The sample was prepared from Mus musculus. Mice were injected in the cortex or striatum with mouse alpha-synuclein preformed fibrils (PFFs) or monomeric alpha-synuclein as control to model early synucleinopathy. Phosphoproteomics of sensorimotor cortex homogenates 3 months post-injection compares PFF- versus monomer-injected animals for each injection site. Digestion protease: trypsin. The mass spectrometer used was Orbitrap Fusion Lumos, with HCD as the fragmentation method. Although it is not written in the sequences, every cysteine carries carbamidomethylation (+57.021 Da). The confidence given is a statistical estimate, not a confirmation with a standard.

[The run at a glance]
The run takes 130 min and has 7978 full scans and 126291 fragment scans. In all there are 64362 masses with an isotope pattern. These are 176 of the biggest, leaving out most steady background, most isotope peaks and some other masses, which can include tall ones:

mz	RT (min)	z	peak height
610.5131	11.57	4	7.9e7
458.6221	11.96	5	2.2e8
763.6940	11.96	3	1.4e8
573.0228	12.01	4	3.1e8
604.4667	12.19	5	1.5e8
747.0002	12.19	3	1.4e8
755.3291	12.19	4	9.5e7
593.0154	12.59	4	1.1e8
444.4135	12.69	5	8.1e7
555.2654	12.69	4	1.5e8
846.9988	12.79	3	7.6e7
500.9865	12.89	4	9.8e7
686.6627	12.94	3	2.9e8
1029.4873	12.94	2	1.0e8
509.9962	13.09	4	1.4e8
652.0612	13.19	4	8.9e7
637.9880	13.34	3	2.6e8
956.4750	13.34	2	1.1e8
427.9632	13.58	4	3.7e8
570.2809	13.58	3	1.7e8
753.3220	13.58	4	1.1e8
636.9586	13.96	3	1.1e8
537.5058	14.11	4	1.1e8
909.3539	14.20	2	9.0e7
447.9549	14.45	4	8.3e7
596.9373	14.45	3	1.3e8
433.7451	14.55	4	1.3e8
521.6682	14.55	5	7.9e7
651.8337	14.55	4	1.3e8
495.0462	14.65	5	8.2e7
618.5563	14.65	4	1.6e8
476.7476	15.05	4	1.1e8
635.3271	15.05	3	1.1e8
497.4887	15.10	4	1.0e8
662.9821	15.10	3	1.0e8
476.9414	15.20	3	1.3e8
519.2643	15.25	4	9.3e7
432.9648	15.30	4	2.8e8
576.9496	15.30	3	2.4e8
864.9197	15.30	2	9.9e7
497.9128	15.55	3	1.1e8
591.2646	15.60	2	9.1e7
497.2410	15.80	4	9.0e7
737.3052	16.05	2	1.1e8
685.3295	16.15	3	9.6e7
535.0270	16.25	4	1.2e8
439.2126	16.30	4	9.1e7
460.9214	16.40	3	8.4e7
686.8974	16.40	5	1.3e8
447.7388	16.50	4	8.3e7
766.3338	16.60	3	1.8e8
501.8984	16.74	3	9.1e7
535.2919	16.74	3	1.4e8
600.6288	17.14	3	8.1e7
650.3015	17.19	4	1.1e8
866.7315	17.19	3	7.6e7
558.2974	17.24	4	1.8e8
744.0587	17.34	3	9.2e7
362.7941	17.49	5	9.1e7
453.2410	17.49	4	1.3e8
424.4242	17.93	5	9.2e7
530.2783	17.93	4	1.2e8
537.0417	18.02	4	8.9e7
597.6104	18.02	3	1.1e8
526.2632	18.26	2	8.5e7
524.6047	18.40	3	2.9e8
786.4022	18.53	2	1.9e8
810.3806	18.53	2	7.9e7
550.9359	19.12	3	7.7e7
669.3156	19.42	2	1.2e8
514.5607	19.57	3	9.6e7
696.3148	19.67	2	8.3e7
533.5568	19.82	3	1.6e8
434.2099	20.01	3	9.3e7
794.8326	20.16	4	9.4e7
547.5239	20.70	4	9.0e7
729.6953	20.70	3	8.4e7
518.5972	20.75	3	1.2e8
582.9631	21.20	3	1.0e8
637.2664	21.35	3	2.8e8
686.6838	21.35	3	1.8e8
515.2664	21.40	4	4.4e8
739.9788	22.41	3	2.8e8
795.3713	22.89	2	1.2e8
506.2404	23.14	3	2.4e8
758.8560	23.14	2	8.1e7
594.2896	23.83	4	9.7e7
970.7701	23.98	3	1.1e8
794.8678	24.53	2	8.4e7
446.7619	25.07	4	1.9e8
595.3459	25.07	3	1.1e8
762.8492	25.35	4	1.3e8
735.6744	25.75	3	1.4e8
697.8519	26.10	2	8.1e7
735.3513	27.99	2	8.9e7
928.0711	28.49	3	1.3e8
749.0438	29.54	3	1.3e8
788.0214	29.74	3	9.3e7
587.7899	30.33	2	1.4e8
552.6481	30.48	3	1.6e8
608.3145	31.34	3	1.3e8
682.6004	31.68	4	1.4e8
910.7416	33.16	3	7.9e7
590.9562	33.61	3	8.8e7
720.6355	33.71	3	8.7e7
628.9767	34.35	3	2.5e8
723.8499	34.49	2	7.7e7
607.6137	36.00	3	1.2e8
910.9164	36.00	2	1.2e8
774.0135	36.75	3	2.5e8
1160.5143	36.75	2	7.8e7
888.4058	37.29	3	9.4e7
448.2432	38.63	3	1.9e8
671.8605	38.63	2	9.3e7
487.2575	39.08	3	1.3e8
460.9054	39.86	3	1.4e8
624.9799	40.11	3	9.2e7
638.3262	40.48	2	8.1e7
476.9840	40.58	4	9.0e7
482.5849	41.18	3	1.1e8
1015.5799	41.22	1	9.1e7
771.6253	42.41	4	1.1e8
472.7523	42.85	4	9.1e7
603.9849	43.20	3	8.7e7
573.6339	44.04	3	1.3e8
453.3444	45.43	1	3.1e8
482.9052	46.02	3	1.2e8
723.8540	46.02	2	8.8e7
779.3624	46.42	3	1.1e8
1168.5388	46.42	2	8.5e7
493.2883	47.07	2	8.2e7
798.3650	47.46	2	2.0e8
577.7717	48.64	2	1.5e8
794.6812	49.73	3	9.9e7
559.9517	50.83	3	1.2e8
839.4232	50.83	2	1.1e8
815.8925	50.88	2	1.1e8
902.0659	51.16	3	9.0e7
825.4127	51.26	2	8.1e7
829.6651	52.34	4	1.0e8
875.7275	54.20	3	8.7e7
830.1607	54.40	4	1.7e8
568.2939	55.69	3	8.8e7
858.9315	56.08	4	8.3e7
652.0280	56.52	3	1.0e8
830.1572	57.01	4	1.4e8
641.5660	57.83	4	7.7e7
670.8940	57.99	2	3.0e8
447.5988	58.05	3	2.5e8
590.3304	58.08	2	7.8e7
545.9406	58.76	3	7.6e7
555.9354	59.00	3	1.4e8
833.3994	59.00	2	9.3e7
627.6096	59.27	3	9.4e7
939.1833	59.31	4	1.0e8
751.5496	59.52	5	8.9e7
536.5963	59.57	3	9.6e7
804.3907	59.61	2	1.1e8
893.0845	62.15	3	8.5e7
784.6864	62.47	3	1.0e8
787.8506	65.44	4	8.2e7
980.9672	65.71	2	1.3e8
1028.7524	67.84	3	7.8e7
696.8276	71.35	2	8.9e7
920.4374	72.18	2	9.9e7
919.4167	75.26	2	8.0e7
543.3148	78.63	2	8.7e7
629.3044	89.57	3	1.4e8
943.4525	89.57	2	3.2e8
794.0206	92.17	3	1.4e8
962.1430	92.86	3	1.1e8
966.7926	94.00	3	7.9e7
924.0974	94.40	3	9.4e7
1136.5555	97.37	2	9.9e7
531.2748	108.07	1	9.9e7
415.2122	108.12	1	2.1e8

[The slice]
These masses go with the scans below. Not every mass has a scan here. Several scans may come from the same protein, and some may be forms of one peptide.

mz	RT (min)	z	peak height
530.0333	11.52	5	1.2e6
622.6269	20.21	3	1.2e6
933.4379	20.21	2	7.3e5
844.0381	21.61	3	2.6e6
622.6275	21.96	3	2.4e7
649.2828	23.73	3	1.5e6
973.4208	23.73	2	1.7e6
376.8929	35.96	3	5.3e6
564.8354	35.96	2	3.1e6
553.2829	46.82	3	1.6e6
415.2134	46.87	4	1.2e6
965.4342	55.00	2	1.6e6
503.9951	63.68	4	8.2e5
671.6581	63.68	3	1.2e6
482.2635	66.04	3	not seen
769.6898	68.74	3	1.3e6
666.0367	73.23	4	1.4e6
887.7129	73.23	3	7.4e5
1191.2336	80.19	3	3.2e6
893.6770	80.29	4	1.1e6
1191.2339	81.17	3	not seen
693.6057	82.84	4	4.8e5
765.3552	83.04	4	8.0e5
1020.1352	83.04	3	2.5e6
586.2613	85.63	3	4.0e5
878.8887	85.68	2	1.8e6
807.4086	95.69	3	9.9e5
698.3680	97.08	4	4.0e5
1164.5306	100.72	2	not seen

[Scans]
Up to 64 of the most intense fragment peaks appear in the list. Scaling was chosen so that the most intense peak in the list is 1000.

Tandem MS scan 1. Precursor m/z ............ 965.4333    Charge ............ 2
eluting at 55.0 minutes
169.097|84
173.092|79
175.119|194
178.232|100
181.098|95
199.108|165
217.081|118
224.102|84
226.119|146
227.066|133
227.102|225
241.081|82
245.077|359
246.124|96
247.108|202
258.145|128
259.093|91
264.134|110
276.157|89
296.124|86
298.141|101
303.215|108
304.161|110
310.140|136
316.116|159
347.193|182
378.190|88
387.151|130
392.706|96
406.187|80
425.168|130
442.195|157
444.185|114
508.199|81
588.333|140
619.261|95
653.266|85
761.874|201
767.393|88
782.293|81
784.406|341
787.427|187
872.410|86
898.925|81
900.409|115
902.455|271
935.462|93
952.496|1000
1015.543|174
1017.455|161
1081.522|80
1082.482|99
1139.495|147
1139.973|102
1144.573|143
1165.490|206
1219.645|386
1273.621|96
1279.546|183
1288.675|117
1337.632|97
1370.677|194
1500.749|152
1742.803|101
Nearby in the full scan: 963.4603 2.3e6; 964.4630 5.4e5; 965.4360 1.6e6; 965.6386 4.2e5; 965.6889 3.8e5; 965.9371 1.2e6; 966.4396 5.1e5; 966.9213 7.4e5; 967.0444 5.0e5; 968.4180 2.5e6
Candidates:
* QYTS(ph)PEEIDAQLQAEK: fair, 80%
* QYT(ph)SPEEIDAQLQAEK: speculative, 10%
* QY(ph)TSPEEIDAQLQAEK: speculative, 10%
These differ only in where the modification sits.
Matched peaks for the leading candidate:
m/z 258.145: y(2)-H2O
m/z 264.134: a(2)
m/z 276.157: y(2)
m/z 347.193: y(3)
m/z 588.333: y(5)
m/z 787.427: y(7)
m/z 902.455: y(8)
m/z 1015.543: y(9)
m/z 1144.573: y(10)
m/z 1273.621: y(11)
m/z 1370.677: y(12)

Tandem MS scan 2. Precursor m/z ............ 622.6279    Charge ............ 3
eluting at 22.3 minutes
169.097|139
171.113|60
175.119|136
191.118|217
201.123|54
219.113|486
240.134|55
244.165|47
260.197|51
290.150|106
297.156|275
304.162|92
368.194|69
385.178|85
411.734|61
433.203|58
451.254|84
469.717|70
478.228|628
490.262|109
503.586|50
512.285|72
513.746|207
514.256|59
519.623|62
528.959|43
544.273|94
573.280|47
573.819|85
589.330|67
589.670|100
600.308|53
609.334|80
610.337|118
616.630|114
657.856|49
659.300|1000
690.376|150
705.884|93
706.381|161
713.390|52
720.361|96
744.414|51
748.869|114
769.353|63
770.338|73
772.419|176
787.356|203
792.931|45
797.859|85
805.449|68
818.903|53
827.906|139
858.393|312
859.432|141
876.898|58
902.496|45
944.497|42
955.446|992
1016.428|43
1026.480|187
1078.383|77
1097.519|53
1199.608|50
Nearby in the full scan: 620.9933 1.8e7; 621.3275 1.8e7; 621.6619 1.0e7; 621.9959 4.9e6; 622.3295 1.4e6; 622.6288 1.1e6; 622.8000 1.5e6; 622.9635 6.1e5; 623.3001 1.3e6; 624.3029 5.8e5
Candidates:
* LGTGGGGS(ph)PDKSPSAQELK: fair, 65%
* LGTGGGGSPDKS(ph)PSAQELK: speculative, 20%
These differ only in where the modification sits.
Matched peaks for the leading candidate:
m/z 171.113: b(2)
m/z 244.165: a(3)
m/z 260.197: y(2)
m/z 368.194: b(5)-H2O
m/z 600.308: y(11)++
m/z 616.630: parent-H2O+++
m/z 720.361: y(15)-H3PO4++
m/z 748.869: y(16)-H3PO4++
m/z 769.353: y(15)++
m/z 772.419: y(7)
m/z 797.859: y(16)++
m/z 827.906: y(18)-H3PO4++
m/z 876.898: y(18)++
m/z 1199.608: y(11)
Likely also present: FAAPAQPEEER [z=2] - y(1) 175.119, b(2) 219.113, b(3) 290.150, y(2) 304.162, y(3) 433.203, y(5) 659.300, y(6) 787.356, y(7) 858.393, y(8) 955.446, y(9) 1026.480, y(10) 1097.519

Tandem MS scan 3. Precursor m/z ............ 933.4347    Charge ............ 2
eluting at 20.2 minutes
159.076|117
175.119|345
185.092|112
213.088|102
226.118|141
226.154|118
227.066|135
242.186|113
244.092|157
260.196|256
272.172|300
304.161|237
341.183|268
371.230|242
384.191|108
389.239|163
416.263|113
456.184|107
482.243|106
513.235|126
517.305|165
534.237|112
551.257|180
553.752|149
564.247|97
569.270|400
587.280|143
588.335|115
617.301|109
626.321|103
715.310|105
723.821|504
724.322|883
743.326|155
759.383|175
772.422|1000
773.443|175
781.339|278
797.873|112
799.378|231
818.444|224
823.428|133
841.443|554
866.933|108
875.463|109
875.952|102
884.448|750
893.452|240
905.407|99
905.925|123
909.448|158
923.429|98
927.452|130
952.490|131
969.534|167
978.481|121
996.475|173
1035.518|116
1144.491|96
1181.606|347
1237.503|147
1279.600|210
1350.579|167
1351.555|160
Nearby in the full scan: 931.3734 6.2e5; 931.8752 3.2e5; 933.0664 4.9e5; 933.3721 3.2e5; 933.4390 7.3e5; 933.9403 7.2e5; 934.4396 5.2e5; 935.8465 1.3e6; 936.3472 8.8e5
Candidates:
* LGTGGGGSPDKS(ph)PSAQELK: firm, 98%
Matched peaks:
m/z 159.076: internal GT
m/z 185.092: internal SP
m/z 213.088: internal PD
m/z 242.186: y(2)-H2O
m/z 260.196: y(2)
m/z 341.183: internal PDK
m/z 371.230: y(3)-H2O
m/z 384.191: internal PSAQ
m/z 389.239: y(3)
m/z 482.243: b(7)-H2O
m/z 513.235: internal PSAQE
m/z 517.305: y(4)
m/z 569.270: b(8)-H2O
m/z 587.280: b(8)
m/z 588.335: y(5)
m/z 772.422: y(7)
m/z 781.339: b(10)-H2O
m/z 797.873: y(16)++
m/z 841.443: y(8)-H3PO4
m/z 884.448: parent-H3PO4++
m/z 909.448: b(11)-H2O
m/z 927.452: b(11)
m/z 969.534: y(9)-H3PO4
m/z 996.475: b(12)-H3PO4
m/z 1181.606: y(11)-H3PO4
m/z 1279.600: y(11)

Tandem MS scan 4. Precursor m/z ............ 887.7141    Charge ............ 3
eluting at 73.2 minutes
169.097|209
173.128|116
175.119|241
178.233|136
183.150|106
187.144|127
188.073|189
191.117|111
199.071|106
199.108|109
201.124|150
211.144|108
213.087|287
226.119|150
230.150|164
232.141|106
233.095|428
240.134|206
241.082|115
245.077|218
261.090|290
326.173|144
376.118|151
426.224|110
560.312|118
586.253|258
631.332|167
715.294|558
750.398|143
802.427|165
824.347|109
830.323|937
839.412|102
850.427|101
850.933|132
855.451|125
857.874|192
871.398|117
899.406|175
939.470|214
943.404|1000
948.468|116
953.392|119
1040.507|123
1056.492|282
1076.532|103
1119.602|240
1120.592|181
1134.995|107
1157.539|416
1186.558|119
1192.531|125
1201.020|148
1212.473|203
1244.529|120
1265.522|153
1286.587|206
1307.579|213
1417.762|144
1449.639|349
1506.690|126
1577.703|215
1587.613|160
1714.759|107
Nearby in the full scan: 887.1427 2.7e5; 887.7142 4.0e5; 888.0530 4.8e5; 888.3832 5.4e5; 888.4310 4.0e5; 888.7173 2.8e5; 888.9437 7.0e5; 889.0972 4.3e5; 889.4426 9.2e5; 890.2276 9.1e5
Candidates:
* MEDEEELAHQYETIIDECGHGR: firm, 99%
Matched peaks:
m/z 175.119: y(1)
m/z 232.141: y(2)
m/z 233.095: a(2)
m/z 245.077: internal ED
m/z 261.090: b(2)
m/z 376.118: b(3)
m/z 426.224: y(4)
m/z 586.253: y(5)
m/z 715.294: y(6)
m/z 830.323: y(7)
m/z 857.874: y(14)++
m/z 943.404: y(8)
m/z 1056.492: y(9)
m/z 1134.995: y(19)-NH3++
m/z 1157.539: y(10)
m/z 1201.020: y(20)++
m/z 1212.473: b(10)
m/z 1286.587: y(11)
m/z 1449.639: y(12)
m/z 1577.703: y(13)
m/z 1587.613: b(13)-H2O
m/z 1714.759: y(14)

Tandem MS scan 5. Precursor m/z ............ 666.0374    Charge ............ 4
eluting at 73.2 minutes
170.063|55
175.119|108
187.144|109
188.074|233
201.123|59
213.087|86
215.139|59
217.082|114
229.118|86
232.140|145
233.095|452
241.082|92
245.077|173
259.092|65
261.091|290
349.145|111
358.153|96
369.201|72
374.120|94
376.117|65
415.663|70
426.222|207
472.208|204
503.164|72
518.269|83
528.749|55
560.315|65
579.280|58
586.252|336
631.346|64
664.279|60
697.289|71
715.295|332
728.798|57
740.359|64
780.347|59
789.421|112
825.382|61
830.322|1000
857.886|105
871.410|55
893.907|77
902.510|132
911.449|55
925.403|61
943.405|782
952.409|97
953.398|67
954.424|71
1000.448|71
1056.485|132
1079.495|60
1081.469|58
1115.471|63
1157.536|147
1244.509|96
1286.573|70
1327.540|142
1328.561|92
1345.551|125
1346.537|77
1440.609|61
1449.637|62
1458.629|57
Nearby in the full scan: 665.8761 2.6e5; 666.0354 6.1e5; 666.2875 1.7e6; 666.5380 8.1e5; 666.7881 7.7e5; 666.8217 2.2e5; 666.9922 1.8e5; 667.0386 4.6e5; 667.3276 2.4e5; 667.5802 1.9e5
Same neutral mass as scan 4, at another charge and at about the same time. The peaks in common include that scan's y(6), y(7), y(8), y(9), y(10), y(11), y(12) and y(14)++.
Candidates:
* MEDEEELAHQYETIIDECGHGR: firm, 99%
Matched peaks:
m/z 175.119: y(1)
m/z 187.144: internal TI-CO
m/z 201.123: internal ID-CO
m/z 215.139: internal TI
m/z 217.082: internal ED-CO
m/z 229.118: internal ID
m/z 232.140: y(2)
m/z 233.095: a(2)
m/z 241.082: internal EE-H2O
m/z 245.077: internal ED
m/z 259.092: internal EE
m/z 261.091: b(2)
m/z 349.145: y(6)-H2O++
m/z 358.153: y(6)++
m/z 369.201: y(3)
m/z 374.120: internal EDE
m/z 376.117: b(3)
m/z 415.663: y(7)++
m/z 426.222: y(4)
m/z 472.208: y(8)++
m/z 503.164: internal EDEE
m/z 528.749: y(9)++
m/z 586.252: y(5)
m/z 697.289: y(6)-H2O
m/z 715.295: y(6)
m/z 780.347: y(13)-H2O++
m/z 830.322: y(7)
m/z 857.886: y(14)++
m/z 925.403: y(8)-H2O
m/z 943.405: y(8)
m/z 1056.485: y(9)
m/z 1157.536: y(10)
m/z 1286.573: y(11)
m/z 1449.637: y(12)

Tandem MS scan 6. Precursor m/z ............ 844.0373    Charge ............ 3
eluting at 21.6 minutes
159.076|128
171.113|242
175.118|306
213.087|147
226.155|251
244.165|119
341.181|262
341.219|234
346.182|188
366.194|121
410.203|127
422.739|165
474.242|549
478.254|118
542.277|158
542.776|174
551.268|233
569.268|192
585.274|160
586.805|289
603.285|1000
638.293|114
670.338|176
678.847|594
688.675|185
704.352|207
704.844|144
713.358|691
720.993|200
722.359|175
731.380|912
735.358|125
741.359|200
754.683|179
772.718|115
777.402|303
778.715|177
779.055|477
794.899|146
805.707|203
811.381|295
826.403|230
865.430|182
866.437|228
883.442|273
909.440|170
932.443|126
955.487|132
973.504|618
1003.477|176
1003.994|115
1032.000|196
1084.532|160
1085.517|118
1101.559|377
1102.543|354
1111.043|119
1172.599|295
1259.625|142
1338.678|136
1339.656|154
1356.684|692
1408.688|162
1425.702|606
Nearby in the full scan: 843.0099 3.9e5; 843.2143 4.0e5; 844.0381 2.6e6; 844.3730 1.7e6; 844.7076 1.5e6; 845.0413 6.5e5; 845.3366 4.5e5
Candidates:
* LGTGGGGS(ph)PDKS(ph)PSAQELKEQGNR: fair, 75%
* LGT(ph)GGGGSPDKS(ph)PSAQELKEQGNR: speculative, 25%
These differ only in where the modification sits.
Matched peaks for the leading candidate:
m/z 159.076: internal GT
m/z 171.113: b(2)
m/z 175.118: y(1)
m/z 213.087: internal PD
m/z 244.165: a(3)
m/z 341.181: internal PDK
m/z 346.182: y(3)
m/z 366.194: y(6)++
m/z 422.739: y(7)++
m/z 474.242: y(4)
m/z 478.254: y(8)-H2O++
m/z 542.277: y(9)-H2O++
m/z 542.776: y(9)-NH3++
m/z 569.268: b(8)-H3PO4
m/z 585.274: y(5)-H2O
m/z 586.805: y(10)++
m/z 603.285: y(5)
m/z 670.338: y(12)-NH3++
m/z 678.847: y(12)++
m/z 713.358: y(6)-H2O
m/z 731.380: y(6)
m/z 777.402: y(14)-H3PO4++
m/z 811.381: parent-H3PO4+++
m/z 826.403: y(14)++
m/z 883.442: y(16)-H3PO4++
m/z 909.440: b(11)-H3PO4
m/z 932.443: y(16)++
m/z 955.487: y(8)-H2O
m/z 973.504: y(8)
m/z 1084.532: y(9)-NH3
m/z 1101.559: y(9)
m/z 1172.599: y(10)
m/z 1259.625: y(11)
m/z 1338.678: y(12)-H2O
m/z 1339.656: y(12)-NH3
m/z 1356.684: y(12)
m/z 1425.702: y(13)-H3PO4

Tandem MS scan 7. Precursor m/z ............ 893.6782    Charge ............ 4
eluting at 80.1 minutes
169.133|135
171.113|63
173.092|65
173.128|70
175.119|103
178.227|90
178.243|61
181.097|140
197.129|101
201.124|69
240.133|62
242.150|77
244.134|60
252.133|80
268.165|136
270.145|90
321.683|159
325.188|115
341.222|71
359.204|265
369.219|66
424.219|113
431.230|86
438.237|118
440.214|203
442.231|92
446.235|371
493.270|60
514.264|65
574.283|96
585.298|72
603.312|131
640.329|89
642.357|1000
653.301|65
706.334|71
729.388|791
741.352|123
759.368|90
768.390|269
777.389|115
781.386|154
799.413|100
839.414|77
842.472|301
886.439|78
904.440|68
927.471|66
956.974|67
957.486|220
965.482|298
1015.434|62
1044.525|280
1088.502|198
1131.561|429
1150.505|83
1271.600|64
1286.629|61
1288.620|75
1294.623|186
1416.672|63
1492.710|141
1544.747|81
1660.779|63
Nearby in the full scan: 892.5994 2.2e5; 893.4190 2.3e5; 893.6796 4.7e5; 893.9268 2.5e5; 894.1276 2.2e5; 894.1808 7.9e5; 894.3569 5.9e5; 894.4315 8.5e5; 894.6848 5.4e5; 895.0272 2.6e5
Candidates:
* SSPGLYTAPVQDSLQPTAVS(ph)PTYSSDISPVSPSR: good, 95%
Matched peaks:
m/z 169.133: internal PV-CO
m/z 171.113: internal GL
m/z 173.092: internal TA
m/z 173.128: internal SL-CO
m/z 175.119: y(1)
m/z 197.129: internal PV
m/z 201.124: internal SL
m/z 242.150: internal LQ
m/z 252.133: internal TAP-H2O
m/z 268.165: internal PGL
m/z 270.145: internal TAP
m/z 321.683: y(6)++
m/z 325.188: internal PVQ
m/z 359.204: y(3)
m/z 424.219: b(5)-H2O
m/z 431.230: internal PGLY
m/z 440.214: internal PVQD
m/z 442.231: b(5)
m/z 446.235: y(4)
m/z 514.264: y(10)-NH3++
m/z 603.312: internal PGLYTA
m/z 640.329: internal PVQDSL
m/z 642.357: y(6)
m/z 706.334: b(7)
m/z 729.388: y(7)
m/z 759.368: b(8)-H2O
m/z 777.389: b(8)
m/z 781.386: y(15)-H3PO4++
m/z 842.472: y(8)
m/z 957.486: y(9)
m/z 965.482: y(19)-H3PO4++
m/z 1044.525: y(10)
m/z 1131.561: y(11)
m/z 1294.623: y(12)
m/z 1416.672: b(14)
m/z 1492.710: y(14)
m/z 1544.747: b(15)

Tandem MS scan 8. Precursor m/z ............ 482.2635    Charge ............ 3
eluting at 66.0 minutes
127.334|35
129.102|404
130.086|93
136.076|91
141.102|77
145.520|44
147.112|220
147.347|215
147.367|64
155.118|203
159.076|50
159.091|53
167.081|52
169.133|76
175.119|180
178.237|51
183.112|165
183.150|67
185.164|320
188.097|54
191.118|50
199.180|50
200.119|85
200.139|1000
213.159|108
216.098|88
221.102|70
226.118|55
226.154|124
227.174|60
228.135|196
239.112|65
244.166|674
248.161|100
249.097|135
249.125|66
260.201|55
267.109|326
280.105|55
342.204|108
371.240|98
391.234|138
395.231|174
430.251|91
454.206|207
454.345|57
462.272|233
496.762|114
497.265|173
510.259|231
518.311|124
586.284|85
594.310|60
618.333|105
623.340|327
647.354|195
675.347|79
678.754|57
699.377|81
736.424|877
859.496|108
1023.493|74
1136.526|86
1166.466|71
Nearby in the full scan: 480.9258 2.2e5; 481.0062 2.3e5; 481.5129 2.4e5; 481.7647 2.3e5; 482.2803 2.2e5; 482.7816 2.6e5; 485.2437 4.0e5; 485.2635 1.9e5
Candidates:
* DKINDLVEFPVR: fair, 75%
Matched peaks:
m/z 175.119: y(1)
m/z 226.118: b(2)-H2O
m/z 371.240: y(3)
m/z 430.251: y(7)++
m/z 518.311: y(4)
m/z 586.284: b(5)
m/z 647.354: y(5)
m/z 699.377: b(6)
m/z 859.496: y(7)

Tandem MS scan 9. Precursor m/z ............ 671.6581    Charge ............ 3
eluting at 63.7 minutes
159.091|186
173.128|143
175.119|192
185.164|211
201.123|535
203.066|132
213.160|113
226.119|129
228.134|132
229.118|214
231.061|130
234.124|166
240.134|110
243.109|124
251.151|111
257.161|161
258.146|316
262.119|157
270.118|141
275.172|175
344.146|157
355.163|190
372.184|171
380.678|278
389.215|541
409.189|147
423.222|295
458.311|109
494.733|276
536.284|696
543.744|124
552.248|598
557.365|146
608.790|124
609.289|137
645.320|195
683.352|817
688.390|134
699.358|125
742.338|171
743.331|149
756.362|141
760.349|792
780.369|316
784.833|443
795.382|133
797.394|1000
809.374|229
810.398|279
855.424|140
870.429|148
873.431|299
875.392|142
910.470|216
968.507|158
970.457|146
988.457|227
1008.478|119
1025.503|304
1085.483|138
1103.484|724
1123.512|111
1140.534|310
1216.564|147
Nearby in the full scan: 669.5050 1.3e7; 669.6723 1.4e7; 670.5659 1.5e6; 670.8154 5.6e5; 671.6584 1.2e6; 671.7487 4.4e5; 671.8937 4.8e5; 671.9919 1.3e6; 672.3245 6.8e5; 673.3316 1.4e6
Candidates:
* KKDASDDLDDLNFFNQK: firm, 99%
Matched peaks:
m/z 201.123: internal DL-CO
m/z 203.066: internal SD
m/z 228.134: internal LN
m/z 229.118: internal DL
m/z 231.061: internal DD
m/z 234.124: internal NF-CO
m/z 243.109: internal NQ
m/z 257.161: y(2)-H2O
m/z 258.146: y(2)-NH3
m/z 262.119: internal NF
m/z 275.172: y(2)
m/z 344.146: internal DDL
m/z 372.184: y(3)-NH3
m/z 380.678: b(7)++
m/z 389.215: y(3)
m/z 409.189: internal NFF
m/z 494.733: b(9)++
m/z 536.284: y(4)
m/z 552.248: b(10)++
m/z 608.790: b(11)++
m/z 609.289: b(11)++ iso1
m/z 645.320: b(6)
m/z 683.352: y(5)
m/z 742.338: y(12)++
m/z 760.349: b(7)
m/z 780.369: y(6)-NH3
m/z 797.394: y(6)
m/z 855.424: b(8)-H2O
m/z 873.431: b(8)
m/z 910.470: y(7)
m/z 970.457: b(9)-H2O
m/z 988.457: b(9)
m/z 1008.478: y(8)-NH3
m/z 1025.503: y(8)
m/z 1085.483: b(10)-H2O
m/z 1103.484: b(10)
m/z 1123.512: y(9)-NH3
m/z 1140.534: y(9)
m/z 1216.564: b(11)

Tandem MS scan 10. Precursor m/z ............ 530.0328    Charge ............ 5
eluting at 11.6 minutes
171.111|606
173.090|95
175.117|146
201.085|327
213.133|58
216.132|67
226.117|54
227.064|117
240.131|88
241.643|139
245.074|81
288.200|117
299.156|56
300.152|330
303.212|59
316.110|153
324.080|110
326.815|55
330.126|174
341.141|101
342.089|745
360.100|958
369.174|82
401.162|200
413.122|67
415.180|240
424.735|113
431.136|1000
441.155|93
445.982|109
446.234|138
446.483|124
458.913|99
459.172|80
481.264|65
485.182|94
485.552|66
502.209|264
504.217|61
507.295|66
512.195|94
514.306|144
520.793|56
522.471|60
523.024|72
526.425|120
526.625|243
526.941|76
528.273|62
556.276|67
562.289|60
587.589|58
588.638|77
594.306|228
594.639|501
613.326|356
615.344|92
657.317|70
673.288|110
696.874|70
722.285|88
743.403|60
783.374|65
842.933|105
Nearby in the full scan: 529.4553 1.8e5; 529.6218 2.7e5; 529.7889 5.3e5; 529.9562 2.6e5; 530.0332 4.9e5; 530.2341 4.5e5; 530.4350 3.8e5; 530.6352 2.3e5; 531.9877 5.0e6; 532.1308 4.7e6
Candidates:
* ERELEECQRN(deam)HEGHEDDGHIR: fair, 70%
* ERELEECQ(deam)RNHEGHEDDGHIR: speculative, 10%
These differ only in where the modification sits.
Matched peaks for the leading candidate:
m/z 175.117: y(1)
m/z 213.133: y(3)++
m/z 241.643: y(4)++
m/z 288.200: y(2)
m/z 299.156: y(5)++
m/z 326.815: y(8)+++
m/z 504.217: y(20)^5
m/z 526.425: parent-H2O^5
m/z 526.625: parent-NH3^5
m/z 528.273: b(4)
m/z 657.317: b(5)
m/z 673.288: b(10)++
m/z 722.285: b(17)+++

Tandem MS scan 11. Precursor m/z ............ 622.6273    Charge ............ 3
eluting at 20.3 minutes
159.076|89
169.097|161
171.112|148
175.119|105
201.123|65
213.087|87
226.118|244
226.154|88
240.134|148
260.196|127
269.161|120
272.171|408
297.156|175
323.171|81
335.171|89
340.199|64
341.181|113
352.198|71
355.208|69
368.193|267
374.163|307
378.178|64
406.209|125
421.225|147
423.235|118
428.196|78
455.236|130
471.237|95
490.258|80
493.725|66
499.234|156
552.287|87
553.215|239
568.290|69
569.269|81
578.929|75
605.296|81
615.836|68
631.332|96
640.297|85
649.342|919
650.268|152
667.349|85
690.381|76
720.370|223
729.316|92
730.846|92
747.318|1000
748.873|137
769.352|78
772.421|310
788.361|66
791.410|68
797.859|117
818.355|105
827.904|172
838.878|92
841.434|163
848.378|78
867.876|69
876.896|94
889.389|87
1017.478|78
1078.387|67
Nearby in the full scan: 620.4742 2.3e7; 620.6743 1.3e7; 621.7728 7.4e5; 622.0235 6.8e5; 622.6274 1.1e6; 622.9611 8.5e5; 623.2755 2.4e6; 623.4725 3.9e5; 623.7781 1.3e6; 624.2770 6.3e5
Same neutral mass as scan 3, at another charge and at about the same time. Recurring here: scan 3's y(2), y(7) and y(16)++.
Candidates:
* LGTGGGGSPDKS(ph)PSAQELK: good, 90%
Matched peaks:
m/z 171.112: b(2)
m/z 260.196: y(2)
m/z 341.181: internal PDK
m/z 368.193: b(5)-H2O
m/z 421.225: y(8)-H3PO4++
m/z 569.269: b(8)-H2O
m/z 640.297: y(11)++
m/z 720.370: y(15)-H3PO4++
m/z 748.873: y(16)-H3PO4++
m/z 769.352: y(15)++
m/z 772.421: y(7)
m/z 797.859: y(16)++
m/z 827.904: y(18)-H3PO4++
m/z 841.434: y(8)-H3PO4
m/z 848.378: y(17)++
m/z 867.876: y(18)-H2O++
m/z 876.896: y(18)++

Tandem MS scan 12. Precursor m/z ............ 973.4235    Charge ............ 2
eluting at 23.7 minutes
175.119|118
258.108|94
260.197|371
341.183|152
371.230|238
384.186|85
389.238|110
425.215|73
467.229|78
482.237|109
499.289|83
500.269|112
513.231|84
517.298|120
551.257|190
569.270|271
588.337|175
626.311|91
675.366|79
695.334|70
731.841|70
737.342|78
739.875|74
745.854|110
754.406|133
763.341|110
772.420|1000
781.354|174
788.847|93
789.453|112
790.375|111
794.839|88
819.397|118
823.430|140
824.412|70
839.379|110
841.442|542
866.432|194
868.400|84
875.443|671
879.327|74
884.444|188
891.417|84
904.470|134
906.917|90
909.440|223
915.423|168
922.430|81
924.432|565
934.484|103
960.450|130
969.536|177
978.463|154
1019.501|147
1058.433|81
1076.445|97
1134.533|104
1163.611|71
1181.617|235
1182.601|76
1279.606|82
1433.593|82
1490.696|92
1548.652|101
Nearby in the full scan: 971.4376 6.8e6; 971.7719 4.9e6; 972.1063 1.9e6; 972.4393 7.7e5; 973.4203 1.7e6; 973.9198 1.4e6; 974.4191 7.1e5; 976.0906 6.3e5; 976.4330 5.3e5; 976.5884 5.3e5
Compared with scan 3, this peptide measures about 79.98 Da heavier. The peaks in common include that scan's y(2), y(3), y(4), y(5), y(7) and y(11).
Candidates:
* LGTGGGGS(ph)PDKS(ph)PSAQELK: good, 95%
* LGT(ph)GGGGSPDKS(ph)PSAQELK: speculative, 5%
These differ only in where the modification sits.
Matched peaks for the leading candidate:
m/z 258.108: internal QE
m/z 260.197: y(2)
m/z 341.183: internal PDK
m/z 371.230: y(3)-H2O
m/z 384.186: internal PSAQ
m/z 389.238: y(3)
m/z 425.215: b(6)-H2O
m/z 482.237: b(7)-H2O
m/z 499.289: y(4)-H2O
m/z 500.269: y(4)-NH3
m/z 513.231: internal PSAQE
m/z 517.298: y(4)
m/z 569.270: b(8)-H3PO4
m/z 588.337: y(5)
m/z 626.311: internal PSAQEL
m/z 675.366: y(6)
m/z 731.841: y(14)-H3PO4++
m/z 754.406: y(7)-H2O
m/z 772.420: y(7)
m/z 781.354: b(10)-H3PO4
m/z 788.847: y(16)-H3PO4++
m/z 794.839: b(17)-H3PO4++
m/z 839.379: y(17)-H3PO4++
m/z 841.442: y(8)-H3PO4
m/z 879.327: b(10)
m/z 909.440: b(11)-H3PO4
m/z 924.432: parent-H3PO4++
m/z 969.536: y(9)-H3PO4
m/z 1076.445: b(12)-H3PO4
m/z 1181.617: y(11)-H3PO4
m/z 1279.606: y(11)

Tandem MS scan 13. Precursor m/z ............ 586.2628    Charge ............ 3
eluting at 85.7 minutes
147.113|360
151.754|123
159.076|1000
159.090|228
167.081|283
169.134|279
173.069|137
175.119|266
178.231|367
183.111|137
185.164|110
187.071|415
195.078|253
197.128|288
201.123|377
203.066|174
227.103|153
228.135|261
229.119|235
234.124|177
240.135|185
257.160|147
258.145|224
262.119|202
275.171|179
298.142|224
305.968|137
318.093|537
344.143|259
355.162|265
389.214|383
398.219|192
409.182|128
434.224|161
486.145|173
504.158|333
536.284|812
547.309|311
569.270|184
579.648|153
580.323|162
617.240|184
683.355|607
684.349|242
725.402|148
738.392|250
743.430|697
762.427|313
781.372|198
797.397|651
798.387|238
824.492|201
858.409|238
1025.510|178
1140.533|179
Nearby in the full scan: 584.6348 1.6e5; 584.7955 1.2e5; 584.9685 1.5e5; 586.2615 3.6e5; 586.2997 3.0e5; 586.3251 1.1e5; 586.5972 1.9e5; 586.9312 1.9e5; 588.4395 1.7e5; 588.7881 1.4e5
Compared with scan 9, this peptide measures about 256.19 Da lighter. Recurring here: scan 9's y(2), y(3), y(4), y(5), y(6), y(8) and y(9). Shifted by that mass: that scan's b(7) to 504.158 (b(5) here), b(8) to 617.240 (b(6) here).
Candidates:
* DASDDLDDLNFFNQK: firm, 99%
Matched peaks:
m/z 147.113: y(1)
m/z 159.076: a(2)
m/z 187.071: b(2)
m/z 257.160: y(2)-H2O
m/z 258.145: y(2)-NH3
m/z 275.171: y(2)
m/z 318.093: internal SDD
m/z 344.143: internal DDL
m/z 389.214: y(3)
m/z 486.145: b(5)-H2O
m/z 504.158: b(5)
m/z 536.284: y(4)
m/z 617.240: b(6)
m/z 683.355: y(5)
m/z 797.397: y(6)
m/z 1025.510: y(8)
m/z 1140.533: y(9)

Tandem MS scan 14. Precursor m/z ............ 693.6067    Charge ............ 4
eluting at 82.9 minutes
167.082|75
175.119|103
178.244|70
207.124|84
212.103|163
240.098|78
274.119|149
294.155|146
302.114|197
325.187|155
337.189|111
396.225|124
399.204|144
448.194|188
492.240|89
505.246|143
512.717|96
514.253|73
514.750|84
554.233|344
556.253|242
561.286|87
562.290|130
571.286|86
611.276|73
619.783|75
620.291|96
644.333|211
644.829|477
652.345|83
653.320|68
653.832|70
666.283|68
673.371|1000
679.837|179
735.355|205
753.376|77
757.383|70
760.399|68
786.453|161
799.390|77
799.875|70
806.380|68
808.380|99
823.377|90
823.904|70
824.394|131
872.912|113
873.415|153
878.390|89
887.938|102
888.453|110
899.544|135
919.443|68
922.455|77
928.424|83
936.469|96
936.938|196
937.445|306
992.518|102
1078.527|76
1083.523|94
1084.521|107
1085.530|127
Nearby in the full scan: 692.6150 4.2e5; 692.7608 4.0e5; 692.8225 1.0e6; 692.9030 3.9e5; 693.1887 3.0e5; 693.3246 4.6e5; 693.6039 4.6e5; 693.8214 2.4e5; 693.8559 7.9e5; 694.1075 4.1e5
Candidates:
* VGHFDPVTRS(ph)PLTQEQLIPNLAMK: fair, 70%
* VGHFDPVTRSPLT(ph)QEQLIPNLAMK: speculative, 10%
* VGHFDPVT(ph)RSPLTQEQLIPNLAMK: speculative, 10%
These differ only in where the modification sits.
Matched peaks for the leading candidate:
m/z 294.155: b(3)
m/z 325.187: internal IPN
m/z 337.189: y(6)++
m/z 396.225: internal PNLA
m/z 556.253: b(5)
m/z 673.371: y(6)
m/z 735.355: b(13)-H2O++
m/z 786.453: y(7)
m/z 799.390: b(14)-H2O++
m/z 799.875: b(14)-NH3++
m/z 808.380: b(14)++
m/z 823.904: b(15)-H3PO4++
m/z 872.912: b(15)++
m/z 873.415: y(15)-NH3++
m/z 887.938: b(16)-H3PO4++
m/z 899.544: y(8)
m/z 928.424: b(16)-NH3++
m/z 936.938: b(16)++
m/z 937.445: b(16)++ iso1
m/z 1078.527: b(10)-H3PO4

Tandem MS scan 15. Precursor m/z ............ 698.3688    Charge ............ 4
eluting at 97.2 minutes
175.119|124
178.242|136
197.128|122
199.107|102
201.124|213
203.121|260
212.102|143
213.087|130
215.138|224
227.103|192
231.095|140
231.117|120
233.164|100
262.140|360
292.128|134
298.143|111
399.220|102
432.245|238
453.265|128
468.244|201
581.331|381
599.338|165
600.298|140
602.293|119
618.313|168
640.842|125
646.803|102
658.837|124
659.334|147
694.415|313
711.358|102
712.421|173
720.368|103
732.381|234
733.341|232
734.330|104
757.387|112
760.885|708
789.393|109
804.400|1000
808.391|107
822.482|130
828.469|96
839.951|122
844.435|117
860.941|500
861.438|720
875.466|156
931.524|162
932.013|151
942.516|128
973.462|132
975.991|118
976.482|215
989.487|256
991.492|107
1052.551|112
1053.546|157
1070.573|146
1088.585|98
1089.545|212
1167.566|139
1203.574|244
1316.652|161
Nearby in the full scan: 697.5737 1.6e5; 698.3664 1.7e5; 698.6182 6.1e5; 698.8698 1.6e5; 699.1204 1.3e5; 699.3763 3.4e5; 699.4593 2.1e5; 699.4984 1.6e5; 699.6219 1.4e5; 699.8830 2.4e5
Candidates:
* ELKDLLQTELSGFLDVQKDADAVDK: firm, 99%
Matched peaks:
m/z 201.124: internal LS
m/z 215.138: a(2)
m/z 262.140: y(2)
m/z 292.128: internal SGF
m/z 432.245: y(4)
m/z 468.244: b(4)-H2O
m/z 581.331: b(5)-H2O
m/z 599.338: b(5)
m/z 600.298: y(6)-H2O
m/z 602.293: y(11)++
m/z 618.313: y(6)
m/z 658.837: y(12)++
m/z 659.334: y(12)++ iso1
m/z 694.415: b(6)-H2O
m/z 712.421: b(6)
m/z 732.381: y(13)++
m/z 733.341: y(7)
m/z 760.885: y(14)++
m/z 804.400: y(15)++
m/z 822.482: b(7)-H2O
m/z 860.941: y(16)++
m/z 861.438: y(8)
m/z 975.991: y(18)++
m/z 989.487: y(9)
m/z 1052.551: b(9)-H2O
m/z 1053.546: b(9)-NH3
m/z 1070.573: b(9)
m/z 1203.574: y(11)
m/z 1316.652: y(12)

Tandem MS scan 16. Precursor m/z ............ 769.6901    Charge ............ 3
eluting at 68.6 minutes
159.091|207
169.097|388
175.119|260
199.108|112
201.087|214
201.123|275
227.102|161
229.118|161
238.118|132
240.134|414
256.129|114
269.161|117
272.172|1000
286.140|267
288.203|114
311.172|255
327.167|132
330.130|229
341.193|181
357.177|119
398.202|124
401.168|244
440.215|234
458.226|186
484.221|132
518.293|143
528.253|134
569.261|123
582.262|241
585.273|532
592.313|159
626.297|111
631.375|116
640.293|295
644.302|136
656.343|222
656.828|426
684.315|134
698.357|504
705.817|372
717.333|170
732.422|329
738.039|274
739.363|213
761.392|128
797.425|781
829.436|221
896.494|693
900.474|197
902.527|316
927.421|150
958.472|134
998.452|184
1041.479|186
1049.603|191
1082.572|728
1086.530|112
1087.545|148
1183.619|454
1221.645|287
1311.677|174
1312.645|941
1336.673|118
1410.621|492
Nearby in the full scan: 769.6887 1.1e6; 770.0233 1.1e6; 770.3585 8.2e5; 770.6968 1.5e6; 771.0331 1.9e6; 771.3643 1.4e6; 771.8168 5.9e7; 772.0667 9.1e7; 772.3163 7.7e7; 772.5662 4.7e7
Candidates:
* ASPAAAEEAVPEWASCLKS(ph)PR: good, 90%
Matched peaks:
m/z 159.091: immonium W
m/z 175.119: y(1)
m/z 238.118: b(3)-H2O
m/z 240.134: internal PAA
m/z 256.129: b(3)
m/z 272.172: y(2)
m/z 311.172: internal PAAA
m/z 327.167: b(4)
m/z 330.130: internal AEE
m/z 341.193: y(3)-H3PO4
m/z 398.202: b(5)
m/z 401.168: internal AAEE
m/z 440.215: internal PAAAE
m/z 484.221: internal PEWA
m/z 656.828: y(11)-H3PO4++
m/z 705.817: y(11)++
m/z 829.436: y(7)-H3PO4
m/z 900.474: y(8)-H3PO4
m/z 927.421: y(7)
m/z 998.452: y(8)
m/z 1312.645: y(11)-H3PO4
m/z 1410.621: y(11)
Likely also present: DLGATWVVLGHSER [z=2] - b(2) 229.118, b(3) 286.140, b(4) 357.177, b(5) 458.226, y(4) 528.253, y(5) 585.273, b(6) 644.302, y(6) 698.357, y(7) 797.425, y(8) 896.494, y(9) 1082.572, y(10) 1183.619, y(12) 1311.677

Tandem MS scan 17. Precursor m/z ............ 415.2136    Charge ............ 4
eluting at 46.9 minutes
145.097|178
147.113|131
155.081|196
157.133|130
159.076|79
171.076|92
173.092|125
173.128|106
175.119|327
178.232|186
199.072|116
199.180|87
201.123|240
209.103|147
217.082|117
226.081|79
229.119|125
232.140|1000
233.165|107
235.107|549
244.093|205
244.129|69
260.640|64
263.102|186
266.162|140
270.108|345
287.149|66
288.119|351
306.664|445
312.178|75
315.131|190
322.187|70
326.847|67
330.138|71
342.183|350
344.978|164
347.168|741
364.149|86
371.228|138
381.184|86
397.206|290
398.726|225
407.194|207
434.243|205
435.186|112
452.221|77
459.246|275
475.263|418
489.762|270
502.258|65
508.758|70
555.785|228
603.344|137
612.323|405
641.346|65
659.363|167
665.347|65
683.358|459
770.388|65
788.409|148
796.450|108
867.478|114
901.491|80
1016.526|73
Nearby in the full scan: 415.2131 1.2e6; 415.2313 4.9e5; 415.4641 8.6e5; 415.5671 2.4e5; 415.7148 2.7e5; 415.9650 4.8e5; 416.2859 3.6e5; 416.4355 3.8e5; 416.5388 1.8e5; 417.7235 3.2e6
Candidates:
* ATDFIDQALAHKN(deam)GR: firm, 99%
Matched peaks:
m/z 145.097: a(2)
m/z 155.081: b(2)-H2O
m/z 173.092: b(2)
m/z 175.119: y(1)
m/z 199.072: internal TD-H2O
m/z 201.123: internal ID-CO
m/z 209.103: internal AH
m/z 217.082: internal TD
m/z 229.119: internal ID
m/z 232.140: y(2)
m/z 235.107: internal DF-CO
m/z 244.093: internal DQ
m/z 244.129: internal KN(deam)
m/z 263.102: internal DF
m/z 266.162: internal HK
m/z 270.108: b(3)-H2O
m/z 288.119: b(3)
m/z 306.664: y(5)++
m/z 315.131: internal DQA
m/z 322.187: internal LAH
m/z 330.138: y(3)-NH3
m/z 342.183: y(6)++
m/z 347.168: y(3)
m/z 364.149: internal TDF
m/z 398.726: y(7)++
m/z 407.194: a(4)
m/z 434.243: y(8)++
m/z 435.186: b(4)
m/z 475.263: y(4)
m/z 489.762: y(9)-NH3++
m/z 555.785: y(10)++
m/z 612.323: y(5)
m/z 683.358: y(6)
m/z 796.450: y(7)
m/z 867.478: y(8)

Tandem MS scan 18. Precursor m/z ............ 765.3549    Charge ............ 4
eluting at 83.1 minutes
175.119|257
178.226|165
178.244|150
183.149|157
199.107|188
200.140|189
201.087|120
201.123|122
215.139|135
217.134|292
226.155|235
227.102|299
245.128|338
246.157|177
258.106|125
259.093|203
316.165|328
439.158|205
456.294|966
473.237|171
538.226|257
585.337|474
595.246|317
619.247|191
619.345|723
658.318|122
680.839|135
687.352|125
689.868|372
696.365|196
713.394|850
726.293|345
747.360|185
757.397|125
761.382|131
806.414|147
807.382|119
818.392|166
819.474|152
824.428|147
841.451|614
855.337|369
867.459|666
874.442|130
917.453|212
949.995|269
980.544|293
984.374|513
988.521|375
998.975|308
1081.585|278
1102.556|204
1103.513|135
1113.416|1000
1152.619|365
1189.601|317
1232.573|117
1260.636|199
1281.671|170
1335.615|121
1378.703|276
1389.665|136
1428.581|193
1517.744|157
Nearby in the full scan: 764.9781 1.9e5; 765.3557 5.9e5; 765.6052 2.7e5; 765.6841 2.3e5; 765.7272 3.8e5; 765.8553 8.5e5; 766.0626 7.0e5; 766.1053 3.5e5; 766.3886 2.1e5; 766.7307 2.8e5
Candidates:
* DHGEVGMEEEPFALGAEASNFQQEPIAR: firm, 99%
Matched peaks:
m/z 175.119: y(1)
m/z 199.107: internal EP-CO
m/z 201.087: internal AE
m/z 217.134: internal PF-CO
m/z 227.102: internal EP
m/z 245.128: internal PF
m/z 246.157: y(2)
m/z 258.106: internal QE
m/z 259.093: internal EE
m/z 316.165: internal PFA
m/z 439.158: b(4)
m/z 456.294: y(4)
m/z 538.226: b(5)
m/z 585.337: y(5)
m/z 595.246: b(6)
m/z 696.365: y(6)-NH3
m/z 713.394: y(6)
m/z 726.293: b(7)
m/z 824.428: y(7)-NH3
m/z 841.451: y(7)
m/z 855.337: b(8)
m/z 984.374: b(9)
m/z 988.521: y(8)
m/z 1102.556: y(9)
m/z 1113.416: b(10)
m/z 1189.601: y(10)
m/z 1232.573: y(22)++
m/z 1260.636: y(11)
m/z 1389.665: y(12)
m/z 1428.581: b(13)
m/z 1517.744: y(14)

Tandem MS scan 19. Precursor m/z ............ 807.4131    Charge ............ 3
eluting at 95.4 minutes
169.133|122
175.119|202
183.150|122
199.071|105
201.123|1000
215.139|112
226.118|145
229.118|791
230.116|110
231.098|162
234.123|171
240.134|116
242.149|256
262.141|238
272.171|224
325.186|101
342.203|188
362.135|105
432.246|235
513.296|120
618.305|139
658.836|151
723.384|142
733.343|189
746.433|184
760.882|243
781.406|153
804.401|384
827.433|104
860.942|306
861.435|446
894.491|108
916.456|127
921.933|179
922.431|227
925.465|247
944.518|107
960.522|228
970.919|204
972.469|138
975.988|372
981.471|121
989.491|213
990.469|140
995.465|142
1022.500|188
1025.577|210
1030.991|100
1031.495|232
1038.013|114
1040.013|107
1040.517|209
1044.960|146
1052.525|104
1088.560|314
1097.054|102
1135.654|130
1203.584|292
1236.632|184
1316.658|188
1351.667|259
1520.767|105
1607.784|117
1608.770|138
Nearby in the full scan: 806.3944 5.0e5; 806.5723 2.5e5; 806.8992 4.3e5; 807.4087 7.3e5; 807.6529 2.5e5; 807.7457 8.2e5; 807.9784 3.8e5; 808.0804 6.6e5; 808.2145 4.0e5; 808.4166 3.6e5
Compared with scan 15, the neutral mass is about 370.23 Da lighter. Recurring here: scan 15's y(9), y(11), y(12), y(12)++, y(14)++, y(15)++, y(16)++ and y(18)++.
Candidates:
* DLLQTELSGFLDVQKDADAVDK: firm, 99%
Matched peaks:
m/z 201.123: a(2)
m/z 229.118: b(2)
m/z 231.098: internal TE
m/z 242.149: internal LQ
m/z 262.141: y(2)
m/z 342.203: b(3)
m/z 432.246: y(4)
m/z 618.305: y(6)
m/z 658.836: y(12)++
m/z 733.343: y(7)
m/z 760.882: y(14)++
m/z 804.401: y(15)++
m/z 860.942: y(16)++
m/z 861.435: y(8)
m/z 916.456: y(17)-H2O++
m/z 925.465: y(17)++
m/z 972.469: y(9)-NH3
m/z 975.988: y(18)++
m/z 989.491: y(9)
m/z 1031.495: y(19)-NH3++
m/z 1040.013: y(19)++
m/z 1040.517: y(19)++ iso1
m/z 1088.560: y(10)
m/z 1203.584: y(11)
m/z 1316.658: y(12)
m/z 1520.767: y(14)
m/z 1607.784: y(15)

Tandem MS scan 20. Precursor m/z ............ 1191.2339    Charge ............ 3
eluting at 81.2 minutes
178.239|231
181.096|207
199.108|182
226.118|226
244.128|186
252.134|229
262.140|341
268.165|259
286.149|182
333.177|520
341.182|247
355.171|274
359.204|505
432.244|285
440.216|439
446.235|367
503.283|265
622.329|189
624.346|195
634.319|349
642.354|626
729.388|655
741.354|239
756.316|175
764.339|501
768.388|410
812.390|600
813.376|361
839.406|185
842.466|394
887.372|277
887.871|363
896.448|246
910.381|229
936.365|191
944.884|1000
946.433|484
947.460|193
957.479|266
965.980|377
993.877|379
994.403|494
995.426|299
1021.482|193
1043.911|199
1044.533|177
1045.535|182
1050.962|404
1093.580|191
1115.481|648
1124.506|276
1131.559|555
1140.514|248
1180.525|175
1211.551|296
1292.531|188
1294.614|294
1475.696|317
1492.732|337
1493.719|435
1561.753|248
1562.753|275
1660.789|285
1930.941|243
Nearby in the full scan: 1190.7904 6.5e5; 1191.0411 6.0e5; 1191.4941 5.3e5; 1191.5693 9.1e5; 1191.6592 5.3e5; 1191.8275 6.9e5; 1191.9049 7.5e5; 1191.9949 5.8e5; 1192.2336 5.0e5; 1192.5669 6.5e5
Candidates:
* SS(ph)PGLYTAPVQDSLQPTAVSPTYSSDISPVSPSR: speculative, 35%
* SSPGLYT(ph)APVQDSLQPTAVSPTYSSDISPVSPSR: speculative, 20%
* S(ph)SPGLYTAPVQDSLQPTAVSPTYSSDISPVSPSR: speculative, 20%
* SSPGLY(ph)TAPVQDSLQPTAVSPTYSSDISPVSPSR: speculative, 5%
These differ only in where the modification sits.
Matched peaks for the leading candidate:
m/z 268.165: internal PGL
m/z 359.204: y(3)
m/z 440.216: internal PVQD
m/z 446.235: y(4)
m/z 624.346: y(6)-H2O
m/z 642.354: y(6)
m/z 729.388: y(7)
m/z 842.466: y(8)
m/z 965.980: y(19)-NH3++
m/z 1044.533: y(10)
m/z 1045.535: y(10) iso1
m/z 1131.559: y(11)
m/z 1294.614: y(12)
m/z 1475.696: y(14)-NH3
m/z 1492.732: y(14)
m/z 1561.753: y(15)-H2O
m/z 1562.753: y(15)-NH3
m/z 1660.789: y(16)-H2O
m/z 1930.941: y(19)-NH3

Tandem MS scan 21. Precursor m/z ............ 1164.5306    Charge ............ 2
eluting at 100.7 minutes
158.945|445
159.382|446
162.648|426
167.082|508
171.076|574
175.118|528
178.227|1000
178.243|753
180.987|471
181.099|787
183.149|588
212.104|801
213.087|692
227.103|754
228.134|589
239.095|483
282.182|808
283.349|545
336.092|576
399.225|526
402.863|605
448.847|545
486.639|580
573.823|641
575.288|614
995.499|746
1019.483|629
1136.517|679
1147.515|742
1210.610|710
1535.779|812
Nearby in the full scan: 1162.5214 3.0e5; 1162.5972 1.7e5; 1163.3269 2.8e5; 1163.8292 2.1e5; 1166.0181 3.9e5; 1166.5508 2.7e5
Candidates: none found

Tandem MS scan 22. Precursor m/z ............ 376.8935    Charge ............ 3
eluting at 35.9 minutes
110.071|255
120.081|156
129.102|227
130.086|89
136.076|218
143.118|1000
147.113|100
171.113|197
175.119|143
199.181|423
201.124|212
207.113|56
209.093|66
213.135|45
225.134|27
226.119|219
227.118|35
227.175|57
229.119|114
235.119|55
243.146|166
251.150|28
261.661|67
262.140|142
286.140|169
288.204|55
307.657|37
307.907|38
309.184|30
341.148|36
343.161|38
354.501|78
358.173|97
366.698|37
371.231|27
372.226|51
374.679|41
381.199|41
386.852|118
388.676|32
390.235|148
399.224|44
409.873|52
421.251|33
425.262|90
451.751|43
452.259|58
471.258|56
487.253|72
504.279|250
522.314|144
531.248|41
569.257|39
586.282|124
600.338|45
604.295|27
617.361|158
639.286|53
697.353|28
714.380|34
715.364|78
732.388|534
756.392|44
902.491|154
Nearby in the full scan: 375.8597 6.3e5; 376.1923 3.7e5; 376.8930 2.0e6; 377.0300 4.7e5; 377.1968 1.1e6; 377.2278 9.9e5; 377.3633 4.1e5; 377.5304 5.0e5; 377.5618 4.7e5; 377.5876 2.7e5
Candidates:
* IIGIDINKDK: good, 90%
* IIAVDINKDK: speculative, 10%
The fragments do not clearly separate these candidates.
Matched peaks for the leading candidate:
m/z 129.102: y(1)-H2O
m/z 130.086: y(1)-NH3
m/z 147.113: y(1)
m/z 199.181: a(2)
m/z 227.175: b(2)
m/z 262.140: y(2)
m/z 286.140: internal GID
m/z 309.184: y(5)++
m/z 343.161: internal DIN
m/z 358.173: internal NKD
m/z 366.698: y(6)++
m/z 372.226: y(3)-H2O
m/z 390.235: y(3)
m/z 399.224: internal IGID
m/z 425.262: b(8)-H2O++
m/z 451.751: y(8)++
m/z 471.258: internal DINK
m/z 487.253: y(4)-NH3
m/z 504.279: y(4)
m/z 600.338: y(5)-NH3
m/z 617.361: y(5)
m/z 714.380: y(6)-H2O
m/z 715.364: y(6)-NH3
m/z 732.388: y(6)
m/z 902.491: y(8)

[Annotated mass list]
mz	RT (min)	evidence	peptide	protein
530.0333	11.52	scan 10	ERELEECQRN(deam)HEGHEDDGHIR (uncertain)	Stub1, if the peptide is right
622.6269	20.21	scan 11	LGTGGGGSPDKS(ph)PSAQELK	Stub1
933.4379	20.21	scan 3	LGTGGGGSPDKS(ph)PSAQELK	Stub1
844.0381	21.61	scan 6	LGTGGGGS(ph)PDKS(ph)PSAQELKEQGNR (site uncertain)	Stub1
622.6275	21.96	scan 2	LGTGGGGS(ph)PDKSPSAQELK (site uncertain)	Stub1
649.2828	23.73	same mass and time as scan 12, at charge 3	LGTGGGGS(ph)PDKS(ph)PSAQELK (site uncertain)	Stub1
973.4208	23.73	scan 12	LGTGGGGS(ph)PDKS(ph)PSAQELK (site uncertain)	Stub1
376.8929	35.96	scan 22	IIGIDINKDK	Adh5 (or a close relative)
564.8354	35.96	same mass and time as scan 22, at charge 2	IIGIDINKDK	Adh5 (or a close relative)
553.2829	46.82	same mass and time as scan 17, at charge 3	ATDFIDQALAHKN(deam)GR	Dusp3
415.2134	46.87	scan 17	ATDFIDQALAHKN(deam)GR	Dusp3
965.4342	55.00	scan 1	QYTS(ph)PEEIDAQLQAEK (site uncertain)	Pdap1
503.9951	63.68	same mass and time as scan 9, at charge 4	KKDASDDLDDLNFFNQK	Eif2s2
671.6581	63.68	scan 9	KKDASDDLDDLNFFNQK	Eif2s2
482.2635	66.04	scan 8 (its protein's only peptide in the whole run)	DKINDLVEFPVR (uncertain)	Usp19, if the peptide is right (rests on one peptide)
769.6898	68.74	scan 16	ASPAAAEEAVPEWASCLKS(ph)PR	Synpo
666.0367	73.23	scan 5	MEDEEELAHQYETIIDECGHGR	Sv2b
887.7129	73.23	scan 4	MEDEEELAHQYETIIDECGHGR	Sv2b
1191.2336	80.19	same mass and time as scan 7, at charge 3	SSPGLYTAPVQDSLQPTAVS(ph)PTYSSDISPVSPSR	Synpo
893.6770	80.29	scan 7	SSPGLYTAPVQDSLQPTAVS(ph)PTYSSDISPVSPSR	Synpo
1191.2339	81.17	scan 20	SS(ph)PGLYTAPVQDSLQPTAVSPTYSSDISPVSPSR (site uncertain)	Synpo
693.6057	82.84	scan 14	VGHFDPVTRS(ph)PLTQEQLIPNLAMK (site uncertain)	Stub1
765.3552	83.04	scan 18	DHGEVGMEEEPFALGAEASNFQQEPIAR	Synpo
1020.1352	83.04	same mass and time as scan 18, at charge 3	DHGEVGMEEEPFALGAEASNFQQEPIAR	Synpo
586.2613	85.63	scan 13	DASDDLDDLNFFNQK	Eif2s2
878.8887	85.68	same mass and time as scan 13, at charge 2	DASDDLDDLNFFNQK	Eif2s2
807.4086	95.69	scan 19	DLLQTELSGFLDVQKDADAVDK	S100a1
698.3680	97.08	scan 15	ELKDLLQTELSGFLDVQKDADAVDK	S100a1
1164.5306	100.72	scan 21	unlabelled	-

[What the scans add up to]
- Scans 2, 3, 6, 11, 12 and 14: 3 peptides of E3 ubiquitin-protein ligase CHIP (Stub1, Q9WUD1). These scans cover residues 13-36 and 265-288 of its 304 residues. Scan 10 may belong here too.
- Scans 7, 16, 18 and 20: 3 peptides of Synaptopodin (Synpo, Q8CC35). These scans cover residues 641-668, 671-691 and 863-896 of its 929 residues.
- Scans 9 and 13: 2 peptides of Eukaryotic translation initiation factor 2 subunit 2 (Eif2s2, Q99L45). These scans cover residues 63-79 of its 331 residues.
- Scans 15 and 19: 2 peptides of Protein S100 (S100a1, Q91V77). These scans cover residues 33-57 of its 94 residues.